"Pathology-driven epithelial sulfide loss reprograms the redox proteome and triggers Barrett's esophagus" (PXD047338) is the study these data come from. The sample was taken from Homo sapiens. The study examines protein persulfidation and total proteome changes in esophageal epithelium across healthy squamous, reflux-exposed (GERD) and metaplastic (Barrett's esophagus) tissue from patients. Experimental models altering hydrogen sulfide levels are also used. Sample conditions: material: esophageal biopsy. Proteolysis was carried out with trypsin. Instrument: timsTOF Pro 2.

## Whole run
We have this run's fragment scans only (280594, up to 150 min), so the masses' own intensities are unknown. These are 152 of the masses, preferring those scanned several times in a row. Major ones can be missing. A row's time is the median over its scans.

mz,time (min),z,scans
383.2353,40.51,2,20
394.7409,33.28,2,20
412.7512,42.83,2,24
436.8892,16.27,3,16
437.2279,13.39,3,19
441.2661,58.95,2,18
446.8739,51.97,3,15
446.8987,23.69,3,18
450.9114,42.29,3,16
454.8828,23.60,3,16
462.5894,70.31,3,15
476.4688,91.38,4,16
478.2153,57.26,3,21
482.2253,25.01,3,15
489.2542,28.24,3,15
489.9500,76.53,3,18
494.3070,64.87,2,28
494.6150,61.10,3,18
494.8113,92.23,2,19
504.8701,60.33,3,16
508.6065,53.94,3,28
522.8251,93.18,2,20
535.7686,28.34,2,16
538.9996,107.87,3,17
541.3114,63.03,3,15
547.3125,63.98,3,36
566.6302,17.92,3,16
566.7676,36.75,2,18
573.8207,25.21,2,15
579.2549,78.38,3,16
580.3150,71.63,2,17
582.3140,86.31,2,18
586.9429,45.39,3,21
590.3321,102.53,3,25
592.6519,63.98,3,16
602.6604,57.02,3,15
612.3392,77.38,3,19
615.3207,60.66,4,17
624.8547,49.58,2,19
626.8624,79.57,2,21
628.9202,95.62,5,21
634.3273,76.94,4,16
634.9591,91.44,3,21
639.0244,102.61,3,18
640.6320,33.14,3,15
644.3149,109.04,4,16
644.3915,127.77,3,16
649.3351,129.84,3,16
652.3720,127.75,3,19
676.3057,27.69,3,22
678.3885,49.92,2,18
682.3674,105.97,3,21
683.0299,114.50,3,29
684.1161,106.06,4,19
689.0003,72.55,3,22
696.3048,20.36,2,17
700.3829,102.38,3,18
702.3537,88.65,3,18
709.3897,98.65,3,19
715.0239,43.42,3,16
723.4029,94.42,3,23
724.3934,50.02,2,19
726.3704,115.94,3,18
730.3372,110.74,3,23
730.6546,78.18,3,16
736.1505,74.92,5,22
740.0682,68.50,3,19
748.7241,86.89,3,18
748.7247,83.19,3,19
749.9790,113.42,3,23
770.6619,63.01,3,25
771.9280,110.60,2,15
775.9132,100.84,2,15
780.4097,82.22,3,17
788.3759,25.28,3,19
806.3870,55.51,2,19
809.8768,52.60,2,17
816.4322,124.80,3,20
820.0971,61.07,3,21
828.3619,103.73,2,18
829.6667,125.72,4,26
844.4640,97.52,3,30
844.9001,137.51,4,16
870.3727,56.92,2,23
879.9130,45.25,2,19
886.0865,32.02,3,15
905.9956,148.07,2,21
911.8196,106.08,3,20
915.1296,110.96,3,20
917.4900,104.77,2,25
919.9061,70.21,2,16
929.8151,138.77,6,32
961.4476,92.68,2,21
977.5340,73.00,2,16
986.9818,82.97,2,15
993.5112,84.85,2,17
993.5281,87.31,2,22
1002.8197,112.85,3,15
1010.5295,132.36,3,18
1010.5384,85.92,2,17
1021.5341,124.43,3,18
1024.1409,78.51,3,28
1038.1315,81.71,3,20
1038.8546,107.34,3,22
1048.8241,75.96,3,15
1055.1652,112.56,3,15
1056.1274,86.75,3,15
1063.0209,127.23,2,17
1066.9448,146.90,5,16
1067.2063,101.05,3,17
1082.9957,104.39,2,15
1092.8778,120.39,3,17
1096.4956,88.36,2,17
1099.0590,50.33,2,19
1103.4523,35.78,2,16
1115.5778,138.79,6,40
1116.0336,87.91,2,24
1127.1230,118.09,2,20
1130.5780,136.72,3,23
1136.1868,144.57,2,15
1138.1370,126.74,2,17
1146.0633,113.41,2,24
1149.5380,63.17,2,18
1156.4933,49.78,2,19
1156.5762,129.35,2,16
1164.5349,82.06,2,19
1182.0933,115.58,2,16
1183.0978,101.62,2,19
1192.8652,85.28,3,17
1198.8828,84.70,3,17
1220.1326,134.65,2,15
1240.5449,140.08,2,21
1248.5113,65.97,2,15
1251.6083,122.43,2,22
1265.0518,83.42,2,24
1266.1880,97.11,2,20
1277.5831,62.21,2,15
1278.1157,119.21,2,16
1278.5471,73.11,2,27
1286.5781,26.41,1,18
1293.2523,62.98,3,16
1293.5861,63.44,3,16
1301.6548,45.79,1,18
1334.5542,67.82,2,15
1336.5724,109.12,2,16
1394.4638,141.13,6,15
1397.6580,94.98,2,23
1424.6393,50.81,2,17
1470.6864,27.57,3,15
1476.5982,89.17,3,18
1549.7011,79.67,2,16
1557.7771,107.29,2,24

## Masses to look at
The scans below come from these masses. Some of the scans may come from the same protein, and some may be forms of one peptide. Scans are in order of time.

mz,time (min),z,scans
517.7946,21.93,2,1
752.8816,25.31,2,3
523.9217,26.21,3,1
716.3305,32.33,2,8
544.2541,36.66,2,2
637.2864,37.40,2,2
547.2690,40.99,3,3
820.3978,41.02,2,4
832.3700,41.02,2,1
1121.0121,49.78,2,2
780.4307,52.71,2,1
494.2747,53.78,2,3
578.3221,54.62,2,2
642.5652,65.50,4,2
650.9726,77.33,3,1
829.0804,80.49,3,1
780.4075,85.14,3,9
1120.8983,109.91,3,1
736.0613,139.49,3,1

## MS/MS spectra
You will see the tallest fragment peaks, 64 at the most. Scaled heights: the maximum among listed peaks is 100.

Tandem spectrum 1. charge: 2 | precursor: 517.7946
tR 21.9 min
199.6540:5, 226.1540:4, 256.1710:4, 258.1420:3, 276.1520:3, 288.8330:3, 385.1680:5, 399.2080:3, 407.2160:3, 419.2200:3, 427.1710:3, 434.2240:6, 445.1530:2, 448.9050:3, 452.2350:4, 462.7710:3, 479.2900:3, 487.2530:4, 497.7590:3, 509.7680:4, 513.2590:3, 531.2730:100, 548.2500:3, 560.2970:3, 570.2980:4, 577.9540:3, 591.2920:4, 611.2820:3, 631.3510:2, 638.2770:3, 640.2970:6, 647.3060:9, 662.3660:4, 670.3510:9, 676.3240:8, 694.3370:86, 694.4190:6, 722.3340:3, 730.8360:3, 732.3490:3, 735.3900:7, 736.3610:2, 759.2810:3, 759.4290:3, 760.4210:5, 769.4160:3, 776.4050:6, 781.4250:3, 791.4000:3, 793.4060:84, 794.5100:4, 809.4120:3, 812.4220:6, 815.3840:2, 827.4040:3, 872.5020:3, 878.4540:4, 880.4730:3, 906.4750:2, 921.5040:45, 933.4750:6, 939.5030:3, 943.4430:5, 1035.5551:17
Candidate: IKVYPGTEK
Assignment confidence: 99%
Lower-ranked matches: -
Annotated peaks: 276.1520 [y2+], 434.2240 [y4+], 531.2730 [y5+], 694.3370 [y6+], 793.4060 [y7+], 921.5040 [y8+], 759.4290 [b7+], 258.1420 [y2-H2O+], 513.2590 [y5-H2O+], 676.3240 [y6-H2O+], 385.1680 [internal PGTE]

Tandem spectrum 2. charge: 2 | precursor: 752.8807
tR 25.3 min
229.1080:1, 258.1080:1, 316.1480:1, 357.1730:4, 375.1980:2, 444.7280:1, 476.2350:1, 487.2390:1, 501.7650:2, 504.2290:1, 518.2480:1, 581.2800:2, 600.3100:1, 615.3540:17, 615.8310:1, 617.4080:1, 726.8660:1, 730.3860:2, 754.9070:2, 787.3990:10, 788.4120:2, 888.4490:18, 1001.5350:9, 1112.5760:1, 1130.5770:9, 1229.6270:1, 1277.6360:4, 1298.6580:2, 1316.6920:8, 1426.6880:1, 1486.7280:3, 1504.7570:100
Candidate: STSVELTGDPNKTR
Assignment confidence: 99%
Lower-ranked matches: -
Annotated peaks: 615.3540 [y5+], 730.3860 [y6+], 787.3990 [y7+], 888.4490 [y8+], 444.7280 [y8++], 1001.5350 [y9+], 1130.5770 [y10+], 504.2290 [b5+], 1112.5760 [y10-H2O+], 1298.6580 [y12-H2O+], 258.1080 [b3-H2O+], 357.1730 [b4-H2O+], 476.2350 [a5+], 1504.7570 [p+], 316.1480 [internal SVE]

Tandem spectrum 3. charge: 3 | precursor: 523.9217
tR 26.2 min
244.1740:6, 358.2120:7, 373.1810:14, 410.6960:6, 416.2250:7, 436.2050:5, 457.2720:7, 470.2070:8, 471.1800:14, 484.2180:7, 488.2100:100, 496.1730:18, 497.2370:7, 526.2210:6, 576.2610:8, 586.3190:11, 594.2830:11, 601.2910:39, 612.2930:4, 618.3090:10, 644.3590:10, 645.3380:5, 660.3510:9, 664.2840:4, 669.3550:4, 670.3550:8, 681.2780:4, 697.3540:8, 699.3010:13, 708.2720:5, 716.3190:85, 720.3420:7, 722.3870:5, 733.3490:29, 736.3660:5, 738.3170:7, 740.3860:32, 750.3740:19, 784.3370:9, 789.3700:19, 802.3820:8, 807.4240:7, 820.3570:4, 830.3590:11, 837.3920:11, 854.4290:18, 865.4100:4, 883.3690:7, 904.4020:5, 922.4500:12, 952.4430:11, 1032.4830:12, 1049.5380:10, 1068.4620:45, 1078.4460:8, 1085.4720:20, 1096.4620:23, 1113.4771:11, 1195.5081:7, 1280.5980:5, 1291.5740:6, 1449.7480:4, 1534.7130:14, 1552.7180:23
Candidate: RSEDLDNAT[Dehydrated]EVNPK
Assignment confidence: 85%
Lower-ranked matches: RSEDLDNATE[Dehydrated]VNPK, probability 5%
Annotated peaks (first sequence): 358.2120 [y3+], 457.2720 [y4+], 586.3190 [y5+], 669.3550 [y6+], 740.3860 [y7+], 854.4290 [y8+], 373.1810 [b3+], 488.2100 [b4+], 601.2910 [b5+], 716.3190 [b6+], 830.3590 [b7+], 1113.4771 [b10+], 722.3870 [y7-H2O+], 952.4430 [y9-NH3+], 471.1800 [b4-NH3+], 699.3010 [b6-NH3+], 1096.4620 [b10-NH3+], 1195.5081 [b11-NH3+]

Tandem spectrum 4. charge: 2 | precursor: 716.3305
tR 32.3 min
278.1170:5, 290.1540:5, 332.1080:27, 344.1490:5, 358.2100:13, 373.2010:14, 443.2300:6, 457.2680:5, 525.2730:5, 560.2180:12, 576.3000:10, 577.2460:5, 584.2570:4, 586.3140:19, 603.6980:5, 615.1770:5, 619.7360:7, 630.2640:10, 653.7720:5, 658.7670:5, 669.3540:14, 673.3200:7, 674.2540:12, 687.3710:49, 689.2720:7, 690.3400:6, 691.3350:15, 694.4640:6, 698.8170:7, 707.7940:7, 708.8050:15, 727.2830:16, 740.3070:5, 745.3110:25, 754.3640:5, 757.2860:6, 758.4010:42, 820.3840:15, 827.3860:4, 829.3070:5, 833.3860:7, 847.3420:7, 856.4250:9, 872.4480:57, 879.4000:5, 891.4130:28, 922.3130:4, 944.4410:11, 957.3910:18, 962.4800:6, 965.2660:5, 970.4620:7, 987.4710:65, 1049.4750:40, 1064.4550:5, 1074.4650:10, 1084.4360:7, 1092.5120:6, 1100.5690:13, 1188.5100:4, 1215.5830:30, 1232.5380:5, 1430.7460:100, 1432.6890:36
Relative to scan 3, the neutral mass is about 138.10 Da lighter. The peaks in common include that scan's y3+, y4+ and y5+.
Candidate: SEDLDNATEVNPK
Assignment confidence: 99%
Lower-ranked matches: -
Annotated peaks: 358.2100 [y3+], 457.2680 [y4+], 586.3140 [y5+], 687.3710 [y6+], 758.4010 [y7+], 872.4480 [y8+], 987.4710 [y9+], 1100.5690 [y10+], 1215.5830 [y11+], 332.1080 [b3+], 560.2180 [b5+], 674.2540 [b6+], 745.3110 [b7+], 1074.4650 [b10+], 1188.5100 [b11+], 669.3540 [y6-H2O+], 970.4620 [y9-NH3+], 727.2830 [b7-H2O+], 829.3070 [b8-NH3+], 957.3910 [b9-H2O+]

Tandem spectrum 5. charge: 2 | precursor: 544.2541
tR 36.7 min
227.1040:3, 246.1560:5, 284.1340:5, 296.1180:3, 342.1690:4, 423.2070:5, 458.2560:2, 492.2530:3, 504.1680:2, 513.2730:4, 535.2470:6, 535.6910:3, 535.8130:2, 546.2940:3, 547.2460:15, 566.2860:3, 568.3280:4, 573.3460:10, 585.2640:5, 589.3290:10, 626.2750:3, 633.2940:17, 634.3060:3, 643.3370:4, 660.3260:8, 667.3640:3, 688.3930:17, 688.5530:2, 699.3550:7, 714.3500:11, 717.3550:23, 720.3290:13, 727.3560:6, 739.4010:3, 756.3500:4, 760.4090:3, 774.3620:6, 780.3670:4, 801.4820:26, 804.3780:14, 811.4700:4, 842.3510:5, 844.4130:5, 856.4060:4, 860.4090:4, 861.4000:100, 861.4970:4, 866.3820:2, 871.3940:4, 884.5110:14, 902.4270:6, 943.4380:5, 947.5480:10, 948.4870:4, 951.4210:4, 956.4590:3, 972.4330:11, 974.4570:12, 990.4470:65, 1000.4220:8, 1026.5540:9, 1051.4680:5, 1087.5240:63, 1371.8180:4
Candidate: PEGSGLGEDAR
Assignment confidence: 99%
Lower-ranked matches: -
Annotated peaks: 246.1560 [y2+], 547.2460 [y5+], 660.3260 [y6+], 717.3550 [y7+], 804.3780 [y8+], 861.4000 [y9+], 990.4470 [y10+], 227.1040 [b2+], 842.3510 [b9+], 699.3550 [y7-H2O+], 972.4330 [y10-H2O+], 535.2470 [p-H2O++]

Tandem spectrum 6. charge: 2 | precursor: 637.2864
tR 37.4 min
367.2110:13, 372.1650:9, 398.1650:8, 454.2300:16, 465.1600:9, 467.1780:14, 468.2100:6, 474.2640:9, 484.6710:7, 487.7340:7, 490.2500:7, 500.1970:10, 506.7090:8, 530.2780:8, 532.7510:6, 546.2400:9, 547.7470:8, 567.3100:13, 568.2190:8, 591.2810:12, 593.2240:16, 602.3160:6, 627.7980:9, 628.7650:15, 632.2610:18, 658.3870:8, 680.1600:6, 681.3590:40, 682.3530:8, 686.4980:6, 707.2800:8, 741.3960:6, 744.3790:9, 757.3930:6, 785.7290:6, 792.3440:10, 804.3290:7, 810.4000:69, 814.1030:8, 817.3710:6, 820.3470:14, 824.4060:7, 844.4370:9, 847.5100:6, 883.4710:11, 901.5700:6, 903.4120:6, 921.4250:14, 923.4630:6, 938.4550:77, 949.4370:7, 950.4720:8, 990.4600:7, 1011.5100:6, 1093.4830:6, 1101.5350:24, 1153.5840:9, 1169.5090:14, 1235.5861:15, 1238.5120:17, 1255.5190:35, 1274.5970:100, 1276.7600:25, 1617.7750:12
Candidate: DGYQENISGKY
Assignment confidence: 99%
Lower-ranked matches: -
Annotated peaks: 454.2300 [y4+], 567.3100 [y5+], 681.3590 [y6+], 810.4000 [y7+], 938.4550 [y8+], 1101.5350 [y9+], 593.2240 [b5+], 820.3470 [b7+], 921.4250 [y8-NH3+], 628.7650 [p-NH3++]

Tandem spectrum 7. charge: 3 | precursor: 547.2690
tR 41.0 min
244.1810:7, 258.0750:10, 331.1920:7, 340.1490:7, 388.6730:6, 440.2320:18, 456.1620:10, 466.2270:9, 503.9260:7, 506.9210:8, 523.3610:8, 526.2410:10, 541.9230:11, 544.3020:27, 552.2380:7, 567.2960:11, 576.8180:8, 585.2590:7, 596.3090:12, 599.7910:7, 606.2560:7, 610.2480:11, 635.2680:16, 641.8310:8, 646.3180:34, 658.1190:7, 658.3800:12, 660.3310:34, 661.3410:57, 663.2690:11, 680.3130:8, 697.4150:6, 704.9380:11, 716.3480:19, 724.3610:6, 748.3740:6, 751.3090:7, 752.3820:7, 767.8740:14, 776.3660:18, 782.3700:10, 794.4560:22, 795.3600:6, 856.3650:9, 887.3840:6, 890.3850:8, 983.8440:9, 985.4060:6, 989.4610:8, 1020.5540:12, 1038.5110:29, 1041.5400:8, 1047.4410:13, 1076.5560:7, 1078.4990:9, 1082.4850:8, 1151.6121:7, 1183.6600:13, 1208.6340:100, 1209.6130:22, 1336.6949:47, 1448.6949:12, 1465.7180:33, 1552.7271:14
Candidate: SSEQGLDEHINVSPK
Assignment confidence: 99%
Lower-ranked matches: -
Annotated peaks: 331.1920 [y3+], 544.3020 [y5+], 794.4560 [y7+], 1038.5110 [y9+], 1151.6121 [y10+], 1208.6340 [y11+], 1336.6949 [y12+], 1465.7180 [y13+], 567.2960 [y10-H2O++], 596.3090 [y11-NH3++], 660.3310 [y12-NH3++], 1448.6949 [y13-NH3+], 724.3610 [y13-H2O++], 767.8740 [y14-H2O++], 585.2590 [b6-NH3+], 1078.4990 [b10-H2O+]

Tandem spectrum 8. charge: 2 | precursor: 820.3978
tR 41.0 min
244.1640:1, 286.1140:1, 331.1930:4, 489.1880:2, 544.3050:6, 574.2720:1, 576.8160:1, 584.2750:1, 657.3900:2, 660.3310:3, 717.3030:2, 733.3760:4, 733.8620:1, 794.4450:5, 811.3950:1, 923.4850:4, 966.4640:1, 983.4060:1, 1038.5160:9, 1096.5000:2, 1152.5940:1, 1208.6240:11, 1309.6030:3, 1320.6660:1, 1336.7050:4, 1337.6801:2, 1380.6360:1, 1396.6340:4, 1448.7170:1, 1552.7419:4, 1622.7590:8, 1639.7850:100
Same neutral mass as scan 7, in a different charge state and at about the same time. Recurring here: that scan's y3+, y5+, y7+, y9+, y11+ and y12+.
Candidate: SSEQGLDEHINVSPK
Assignment confidence: 99%
Lower-ranked matches: -
Annotated peaks: 244.1640 [y2+], 331.1930 [y3+], 544.3050 [y5+], 657.3900 [y6+], 794.4450 [y7+], 923.4850 [y8+], 1038.5160 [y9+], 1208.6240 [y11+], 1336.7050 [y12+], 733.3760 [y13++], 1552.7419 [y14+], 489.1880 [b5+], 717.3030 [b7+], 983.4060 [b9+], 1096.5000 [b10+], 1309.6030 [b12+], 1396.6340 [b13+], 660.3310 [y12-NH3++], 1448.7170 [y13-NH3+], 584.2750 [b6-H2O+], 811.3950 [p-H2O++], 1639.7850 [p+]

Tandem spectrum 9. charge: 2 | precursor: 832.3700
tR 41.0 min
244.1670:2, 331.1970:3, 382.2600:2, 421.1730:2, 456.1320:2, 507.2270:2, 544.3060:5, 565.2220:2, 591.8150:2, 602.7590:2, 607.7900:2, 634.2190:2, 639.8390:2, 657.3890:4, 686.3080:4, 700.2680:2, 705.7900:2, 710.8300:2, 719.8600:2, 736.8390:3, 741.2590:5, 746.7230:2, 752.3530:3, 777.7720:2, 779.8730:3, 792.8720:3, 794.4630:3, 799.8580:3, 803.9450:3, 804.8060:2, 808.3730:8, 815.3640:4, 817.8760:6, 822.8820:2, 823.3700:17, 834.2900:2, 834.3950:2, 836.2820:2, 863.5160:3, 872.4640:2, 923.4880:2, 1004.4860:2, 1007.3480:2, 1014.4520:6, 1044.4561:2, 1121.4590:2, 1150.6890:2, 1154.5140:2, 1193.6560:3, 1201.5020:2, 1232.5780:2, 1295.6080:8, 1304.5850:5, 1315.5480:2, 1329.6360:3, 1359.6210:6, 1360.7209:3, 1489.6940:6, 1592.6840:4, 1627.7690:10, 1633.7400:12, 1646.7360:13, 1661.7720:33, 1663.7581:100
Against scan 7, the neutral mass is about 23.94 Da heavier. Shared peaks include scan 7's y3+, y5+ and y7+.
Candidate: SSEQGLDEHINVSPK with an aluminium ion in place of three protons (+23.958 Da); the site is not settled
Assignment confidence: 75%
Lower-ranked matches: -
Annotated peaks: 244.1670 [y2+], 331.1970 [y3+], 544.3060 [y5+], 657.3890 [y6+], 794.4630 [y7+], 923.4880 [y8+], 1489.6940 [y13+], 456.1320 [b4+], 741.2590 [b7+], 1007.3480 [b9+], 736.8390 [y13-NH3++], 779.8730 [y14-H2O++], 1315.5480 [b12-H2O+], 823.3700 [p-H2O++]

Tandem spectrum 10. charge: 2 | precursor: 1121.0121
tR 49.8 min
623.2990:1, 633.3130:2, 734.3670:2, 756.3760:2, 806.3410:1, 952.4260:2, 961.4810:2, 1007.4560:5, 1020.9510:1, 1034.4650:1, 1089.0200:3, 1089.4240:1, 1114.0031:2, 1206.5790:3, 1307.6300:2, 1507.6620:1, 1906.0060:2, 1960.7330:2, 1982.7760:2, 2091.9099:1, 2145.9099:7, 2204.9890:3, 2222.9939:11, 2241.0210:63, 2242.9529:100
Candidate: NISQDM[Oxidation]TQTSGTNLTSEELR
Assignment confidence: 90%
Lower-ranked matches: -
Annotated peaks: 633.3130 [y5+], 734.3670 [y6+], 961.4810 [y8+], 1206.5790 [y11+], 1307.6300 [y12+], 1007.4560 [y18++], 806.3410 [b7+], 1507.6620 [b14+], 2241.0210 [p+]

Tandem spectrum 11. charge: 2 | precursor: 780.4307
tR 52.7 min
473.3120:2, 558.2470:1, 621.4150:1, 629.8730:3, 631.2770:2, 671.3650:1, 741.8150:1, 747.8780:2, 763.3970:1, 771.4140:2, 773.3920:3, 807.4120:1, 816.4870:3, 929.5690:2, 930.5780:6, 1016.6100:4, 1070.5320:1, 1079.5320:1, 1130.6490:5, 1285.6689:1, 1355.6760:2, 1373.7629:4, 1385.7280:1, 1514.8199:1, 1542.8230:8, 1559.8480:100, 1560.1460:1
Candidate: WDKNSLTLEAVKR
Assignment confidence: 99%
Lower-ranked matches: -
Annotated peaks: 473.3120 [y4+], 816.4870 [y7+], 929.5690 [y8+], 1016.6100 [y9+], 1130.6490 [y10+], 629.8730 [y11++], 1373.7629 [y12+], 631.2770 [b5+], 1385.7280 [b12+], 771.4140 [p-H2O++], 1559.8480 [p+]

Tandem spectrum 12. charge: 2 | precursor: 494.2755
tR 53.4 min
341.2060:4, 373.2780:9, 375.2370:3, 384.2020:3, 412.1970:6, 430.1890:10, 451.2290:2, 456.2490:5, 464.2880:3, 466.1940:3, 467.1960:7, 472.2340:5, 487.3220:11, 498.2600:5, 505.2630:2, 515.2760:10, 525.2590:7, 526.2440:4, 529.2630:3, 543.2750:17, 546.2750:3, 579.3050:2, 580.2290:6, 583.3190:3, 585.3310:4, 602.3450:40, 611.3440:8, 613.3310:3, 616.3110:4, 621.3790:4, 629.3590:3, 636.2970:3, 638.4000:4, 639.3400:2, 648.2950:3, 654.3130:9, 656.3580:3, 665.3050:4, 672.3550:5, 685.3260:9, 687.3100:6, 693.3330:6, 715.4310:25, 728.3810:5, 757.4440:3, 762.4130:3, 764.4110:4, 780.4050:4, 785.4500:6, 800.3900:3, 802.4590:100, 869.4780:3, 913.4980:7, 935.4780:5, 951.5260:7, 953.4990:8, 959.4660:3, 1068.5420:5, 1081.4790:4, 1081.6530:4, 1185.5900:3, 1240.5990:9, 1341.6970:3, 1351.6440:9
Candidate: GQSLDNLIK
Assignment confidence: 99%
Lower-ranked matches: -
Annotated peaks: 373.2780 [y3+], 487.3220 [y4+], 602.3450 [y5+], 715.4310 [y6+], 802.4590 [y7+], 913.4980 [y8-NH3+], 430.1890 [internal SLDN]

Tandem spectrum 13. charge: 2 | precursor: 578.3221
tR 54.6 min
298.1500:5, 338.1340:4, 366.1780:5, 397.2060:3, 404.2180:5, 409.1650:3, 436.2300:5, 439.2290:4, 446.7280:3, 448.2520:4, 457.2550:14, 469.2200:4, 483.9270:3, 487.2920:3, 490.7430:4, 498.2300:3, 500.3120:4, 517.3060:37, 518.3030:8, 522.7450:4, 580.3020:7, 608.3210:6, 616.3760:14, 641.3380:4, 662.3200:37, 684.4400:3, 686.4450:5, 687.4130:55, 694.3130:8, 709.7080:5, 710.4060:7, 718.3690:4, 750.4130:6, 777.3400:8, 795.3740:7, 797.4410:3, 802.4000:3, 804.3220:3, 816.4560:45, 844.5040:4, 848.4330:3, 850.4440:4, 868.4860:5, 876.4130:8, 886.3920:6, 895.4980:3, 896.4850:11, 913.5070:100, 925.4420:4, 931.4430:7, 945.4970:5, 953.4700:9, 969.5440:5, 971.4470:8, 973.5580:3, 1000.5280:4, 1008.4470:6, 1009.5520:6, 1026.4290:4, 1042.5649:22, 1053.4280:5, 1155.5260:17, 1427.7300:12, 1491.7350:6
Candidate: IEPEAVLQTR
Assignment confidence: 99%
Lower-ranked matches: -
Annotated peaks: 404.2180 [y3+], 517.3060 [y4+], 616.3760 [y5+], 687.4130 [y6+], 816.4560 [y7+], 913.5070 [y8+], 457.2550 [y8++], 1042.5649 [y9+], 469.2200 [b4+], 895.4980 [y8-H2O+], 896.4850 [y8-NH3+], 448.2520 [y8-H2O++], 397.2060 [internal PEAV]

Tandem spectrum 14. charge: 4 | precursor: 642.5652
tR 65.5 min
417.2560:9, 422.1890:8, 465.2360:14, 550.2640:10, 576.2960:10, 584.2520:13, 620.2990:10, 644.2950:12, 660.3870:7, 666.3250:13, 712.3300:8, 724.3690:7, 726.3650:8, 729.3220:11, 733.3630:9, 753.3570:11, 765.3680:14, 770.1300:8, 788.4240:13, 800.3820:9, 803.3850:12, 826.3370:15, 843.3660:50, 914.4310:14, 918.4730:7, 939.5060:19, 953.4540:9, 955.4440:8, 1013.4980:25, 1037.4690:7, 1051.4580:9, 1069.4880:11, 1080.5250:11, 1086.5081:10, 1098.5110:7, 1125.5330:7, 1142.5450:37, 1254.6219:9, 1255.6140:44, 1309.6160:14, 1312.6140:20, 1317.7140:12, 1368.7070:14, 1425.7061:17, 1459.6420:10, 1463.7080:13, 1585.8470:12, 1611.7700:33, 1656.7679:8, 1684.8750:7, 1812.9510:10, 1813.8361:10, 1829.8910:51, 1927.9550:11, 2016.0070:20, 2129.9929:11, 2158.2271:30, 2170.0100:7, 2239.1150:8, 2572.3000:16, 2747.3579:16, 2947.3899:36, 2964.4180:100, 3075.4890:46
Candidate: NTNRDQNLENLIEVNSHVSENK
Assignment confidence: 90%
Lower-ranked matches: -
Annotated peaks: 576.2960 [y5+], 800.3820 [y7+], 914.4310 [y8+], 1013.4980 [y9+], 1142.5450 [y10+], 1255.6140 [y11+], 1368.7070 [y12+], 1611.7700 [y14+], 729.3220 [b6+], 843.3660 [b7+], 422.1890 [b7++], 1312.6140 [b11+], 1425.7061 [b12+], 1125.5330 [y10-NH3+], 733.3630 [y13-NH3++], 826.3370 [b7-NH3+], 1080.5250 [b19-H2O++]

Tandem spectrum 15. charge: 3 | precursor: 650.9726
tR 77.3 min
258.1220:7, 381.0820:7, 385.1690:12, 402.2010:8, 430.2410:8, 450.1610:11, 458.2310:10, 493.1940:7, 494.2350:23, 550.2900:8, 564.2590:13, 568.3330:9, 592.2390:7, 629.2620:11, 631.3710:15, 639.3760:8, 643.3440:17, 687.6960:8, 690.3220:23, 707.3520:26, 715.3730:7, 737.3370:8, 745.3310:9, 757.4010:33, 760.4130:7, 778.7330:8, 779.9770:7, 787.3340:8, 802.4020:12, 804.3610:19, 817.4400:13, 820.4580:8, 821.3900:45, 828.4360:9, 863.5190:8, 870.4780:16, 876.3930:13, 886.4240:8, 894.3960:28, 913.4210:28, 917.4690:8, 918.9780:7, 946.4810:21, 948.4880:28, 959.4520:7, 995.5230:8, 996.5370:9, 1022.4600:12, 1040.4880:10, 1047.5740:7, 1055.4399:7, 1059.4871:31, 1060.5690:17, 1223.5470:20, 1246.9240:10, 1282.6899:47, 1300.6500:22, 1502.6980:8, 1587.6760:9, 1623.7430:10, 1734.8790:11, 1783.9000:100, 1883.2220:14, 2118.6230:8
Candidate: SSQM[Oxidation]ITFTFANGGVATM[Oxidation]R
Assignment confidence: 90%
Lower-ranked matches: -
Annotated peaks: 494.2350 [y4+], 707.3520 [y7+], 821.3900 [y8+], 450.1610 [b4+], 1059.4871 [b9+], 430.2410 [y4-CH4SO+], 690.3220 [y7-NH3+], 804.3610 [y8-NH3+], 402.2010 [y8-H2O++], 1022.4600 [y10-NH3+], 894.3960 [b8-H2O+]
Probably co-isolated: QLLEGELETLR (2+, m/z 650.86): 631.3710 [y5+], 760.4130 [y6+], 817.4400 [y7+], 946.4810 [y8+]

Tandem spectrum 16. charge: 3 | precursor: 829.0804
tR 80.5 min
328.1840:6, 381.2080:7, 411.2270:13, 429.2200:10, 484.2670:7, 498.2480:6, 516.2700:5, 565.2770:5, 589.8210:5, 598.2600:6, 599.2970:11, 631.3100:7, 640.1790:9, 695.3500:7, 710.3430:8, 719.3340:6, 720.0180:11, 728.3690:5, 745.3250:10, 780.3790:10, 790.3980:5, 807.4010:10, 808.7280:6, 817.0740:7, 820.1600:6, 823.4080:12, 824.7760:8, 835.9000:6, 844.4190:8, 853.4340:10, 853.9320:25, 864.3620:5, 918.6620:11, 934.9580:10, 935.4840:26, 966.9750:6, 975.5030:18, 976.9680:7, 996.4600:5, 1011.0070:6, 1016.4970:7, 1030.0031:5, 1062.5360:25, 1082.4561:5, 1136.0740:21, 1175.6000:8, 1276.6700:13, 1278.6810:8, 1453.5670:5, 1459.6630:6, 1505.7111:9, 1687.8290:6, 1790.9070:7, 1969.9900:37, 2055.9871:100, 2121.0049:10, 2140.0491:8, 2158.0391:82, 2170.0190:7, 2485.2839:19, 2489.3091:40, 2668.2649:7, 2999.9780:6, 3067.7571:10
Candidate: DVLTSTYGATAETLSTSTTTHVTK
Assignment confidence: 90%
Lower-ranked matches: -
Annotated peaks: 975.5030 [y9+], 1062.5360 [y10+], 1276.6700 [y12+], 853.4340 [y17++], 934.9580 [y18++], 1969.9900 [y19+], 2158.0391 [y21+], 720.0180 [y21+++], 1136.0740 [y22++], 328.1840 [b3+], 516.2700 [b5+], 780.3790 [b7+], 429.2200 [y8-NH3++], 1687.8290 [y17-H2O+], 844.4190 [y17-H2O++], 976.9680 [y19-NH3++], 2140.0491 [y21-H2O+], 411.2270 [b4-H2O+], 498.2480 [b5-H2O+], 599.2970 [b6-H2O+], 2121.0049 [b21-H2O+], 823.4080 [p-NH3+++]

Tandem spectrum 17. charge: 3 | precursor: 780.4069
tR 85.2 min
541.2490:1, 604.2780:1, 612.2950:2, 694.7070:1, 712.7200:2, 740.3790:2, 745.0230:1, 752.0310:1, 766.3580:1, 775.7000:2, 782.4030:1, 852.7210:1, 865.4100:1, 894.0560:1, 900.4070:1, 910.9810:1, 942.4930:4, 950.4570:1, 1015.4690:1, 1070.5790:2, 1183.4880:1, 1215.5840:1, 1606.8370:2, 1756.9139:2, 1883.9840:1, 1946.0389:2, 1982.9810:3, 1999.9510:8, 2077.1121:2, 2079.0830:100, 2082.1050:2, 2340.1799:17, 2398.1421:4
Candidate: not identified

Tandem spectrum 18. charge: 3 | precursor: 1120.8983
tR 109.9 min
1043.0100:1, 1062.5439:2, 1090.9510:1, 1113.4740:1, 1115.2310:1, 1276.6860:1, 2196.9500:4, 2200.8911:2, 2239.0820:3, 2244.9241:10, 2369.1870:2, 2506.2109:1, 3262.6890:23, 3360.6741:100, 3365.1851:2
Candidate: SLS[Phospho]PIIGKDVLTSTYGATAETLSTSTTTHVTK
Assignment confidence: 30%
Lower-ranked matches: S[Phospho]LSPIIGKDVLTSTYGATAETLSTSTTTHVTK, probability 10%; SLSPIIGKDVLTS[Phospho]TYGATAETLSTSTTTHVTK, probability 5%
Annotated peaks (first sequence): 1062.5439 [y10+], 1276.6860 [y12+], 1043.0100 [b20++], 2369.1870 [b23-NH3+], 1115.2310 [p-NH3+++], 3360.6741 [p+]

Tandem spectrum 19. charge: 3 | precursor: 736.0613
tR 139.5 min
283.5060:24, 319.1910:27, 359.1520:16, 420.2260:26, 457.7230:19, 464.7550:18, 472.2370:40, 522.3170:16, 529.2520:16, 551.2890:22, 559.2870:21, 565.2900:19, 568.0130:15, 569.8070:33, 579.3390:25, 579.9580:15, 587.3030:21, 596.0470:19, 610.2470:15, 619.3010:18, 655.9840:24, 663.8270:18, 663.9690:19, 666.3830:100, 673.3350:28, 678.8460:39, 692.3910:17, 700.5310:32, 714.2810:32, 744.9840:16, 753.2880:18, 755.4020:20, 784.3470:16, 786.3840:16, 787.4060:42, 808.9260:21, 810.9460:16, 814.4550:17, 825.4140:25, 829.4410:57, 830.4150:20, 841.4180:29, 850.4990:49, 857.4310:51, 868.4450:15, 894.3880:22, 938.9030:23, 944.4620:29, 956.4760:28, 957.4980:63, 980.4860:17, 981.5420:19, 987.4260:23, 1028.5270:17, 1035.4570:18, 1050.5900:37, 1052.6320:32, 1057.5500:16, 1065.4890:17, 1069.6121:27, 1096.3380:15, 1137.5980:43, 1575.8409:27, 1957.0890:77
Candidate: LDKDGVSAAVISAELASFLATK
Assignment confidence: 90%
Lower-ranked matches: -
Annotated peaks: 319.1910 [y3+], 579.3390 [y5+], 666.3830 [y6+], 850.4990 [y8+], 1050.5900 [y10+], 1137.5980 [y11+], 472.2370 [b4+], 529.2520 [b5+], 786.3840 [b8+], 857.4310 [b9+], 678.8460 [b14++], 569.8070 [b12-H2O++], 359.1520 [internal DKD]

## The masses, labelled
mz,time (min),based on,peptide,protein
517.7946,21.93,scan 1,IKVYPGTEK,SCEL
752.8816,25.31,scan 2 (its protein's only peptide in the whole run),STSVELTGDPNKTR,HCAR2 (or a close relative) (rests on one peptide)
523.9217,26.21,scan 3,RSEDLDNAT[Dehydrated]EVNPK (site uncertain),SCEL
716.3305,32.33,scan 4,SEDLDNATEVNPK,SCEL
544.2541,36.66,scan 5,PEGSGLGEDAR,PGM2
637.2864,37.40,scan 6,DGYQENISGKY,SCEL
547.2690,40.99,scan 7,SSEQGLDEHINVSPK,SCEL
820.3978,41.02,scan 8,SSEQGLDEHINVSPK,SCEL
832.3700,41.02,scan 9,"SSEQGLDEHINVSPK, carrying an aluminium ion in place of three protons (+23.958 Da) at an undetermined site (uncertain)","SCEL, if the peptide is right"
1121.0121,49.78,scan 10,NISQDM[Oxidation]TQTSGTNLTSEELR,ATXN3
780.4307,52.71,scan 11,WDKNSLTLEAVKR,PGM2
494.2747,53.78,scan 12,GQSLDNLIK,SCEL
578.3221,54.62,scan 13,IEPEAVLQTR,EPB41L1
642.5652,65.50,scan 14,NTNRDQNLENLIEVNSHVSENK,SCEL
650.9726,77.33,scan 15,SSQM[Oxidation]ITFTFANGGVATM[Oxidation]R,PGM2
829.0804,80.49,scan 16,DVLTSTYGATAETLSTSTTTHVTK,EPB41L1
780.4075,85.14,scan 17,unassigned,-
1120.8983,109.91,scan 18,SLS[Phospho]PIIGKDVLTSTYGATAETLSTSTTTHVTK (only a guess),"EPB41L1, if the peptide is right"
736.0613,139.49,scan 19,LDKDGVSAAVISAELASFLATK,PGM2

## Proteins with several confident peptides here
- Scans 1, 3, 4, 6, 7, 8, 12 and 14: 7 peptides of Sciellin (SCEL, O95171). These scans cover residues 346-359, 387-395, 414-422, 463-477, 540-561 and 593-603 of its 688 residues. Scan 9 may belong here too.
- Scans 5, 11, 15 and 19: 4 peptides of Phosphopentomutase (PGM2, Q96G03). These scans cover residues 4-14, 25-37, 436-457 and 541-558 of its 612 residues.
- Scans 13 and 16: 2 peptides of Band 4.1-like protein 1 (EPB41L1, Q9H4G0). These scans cover residues 711-720 and 790-813 of its 881 residues. Scan 18 may belong here too.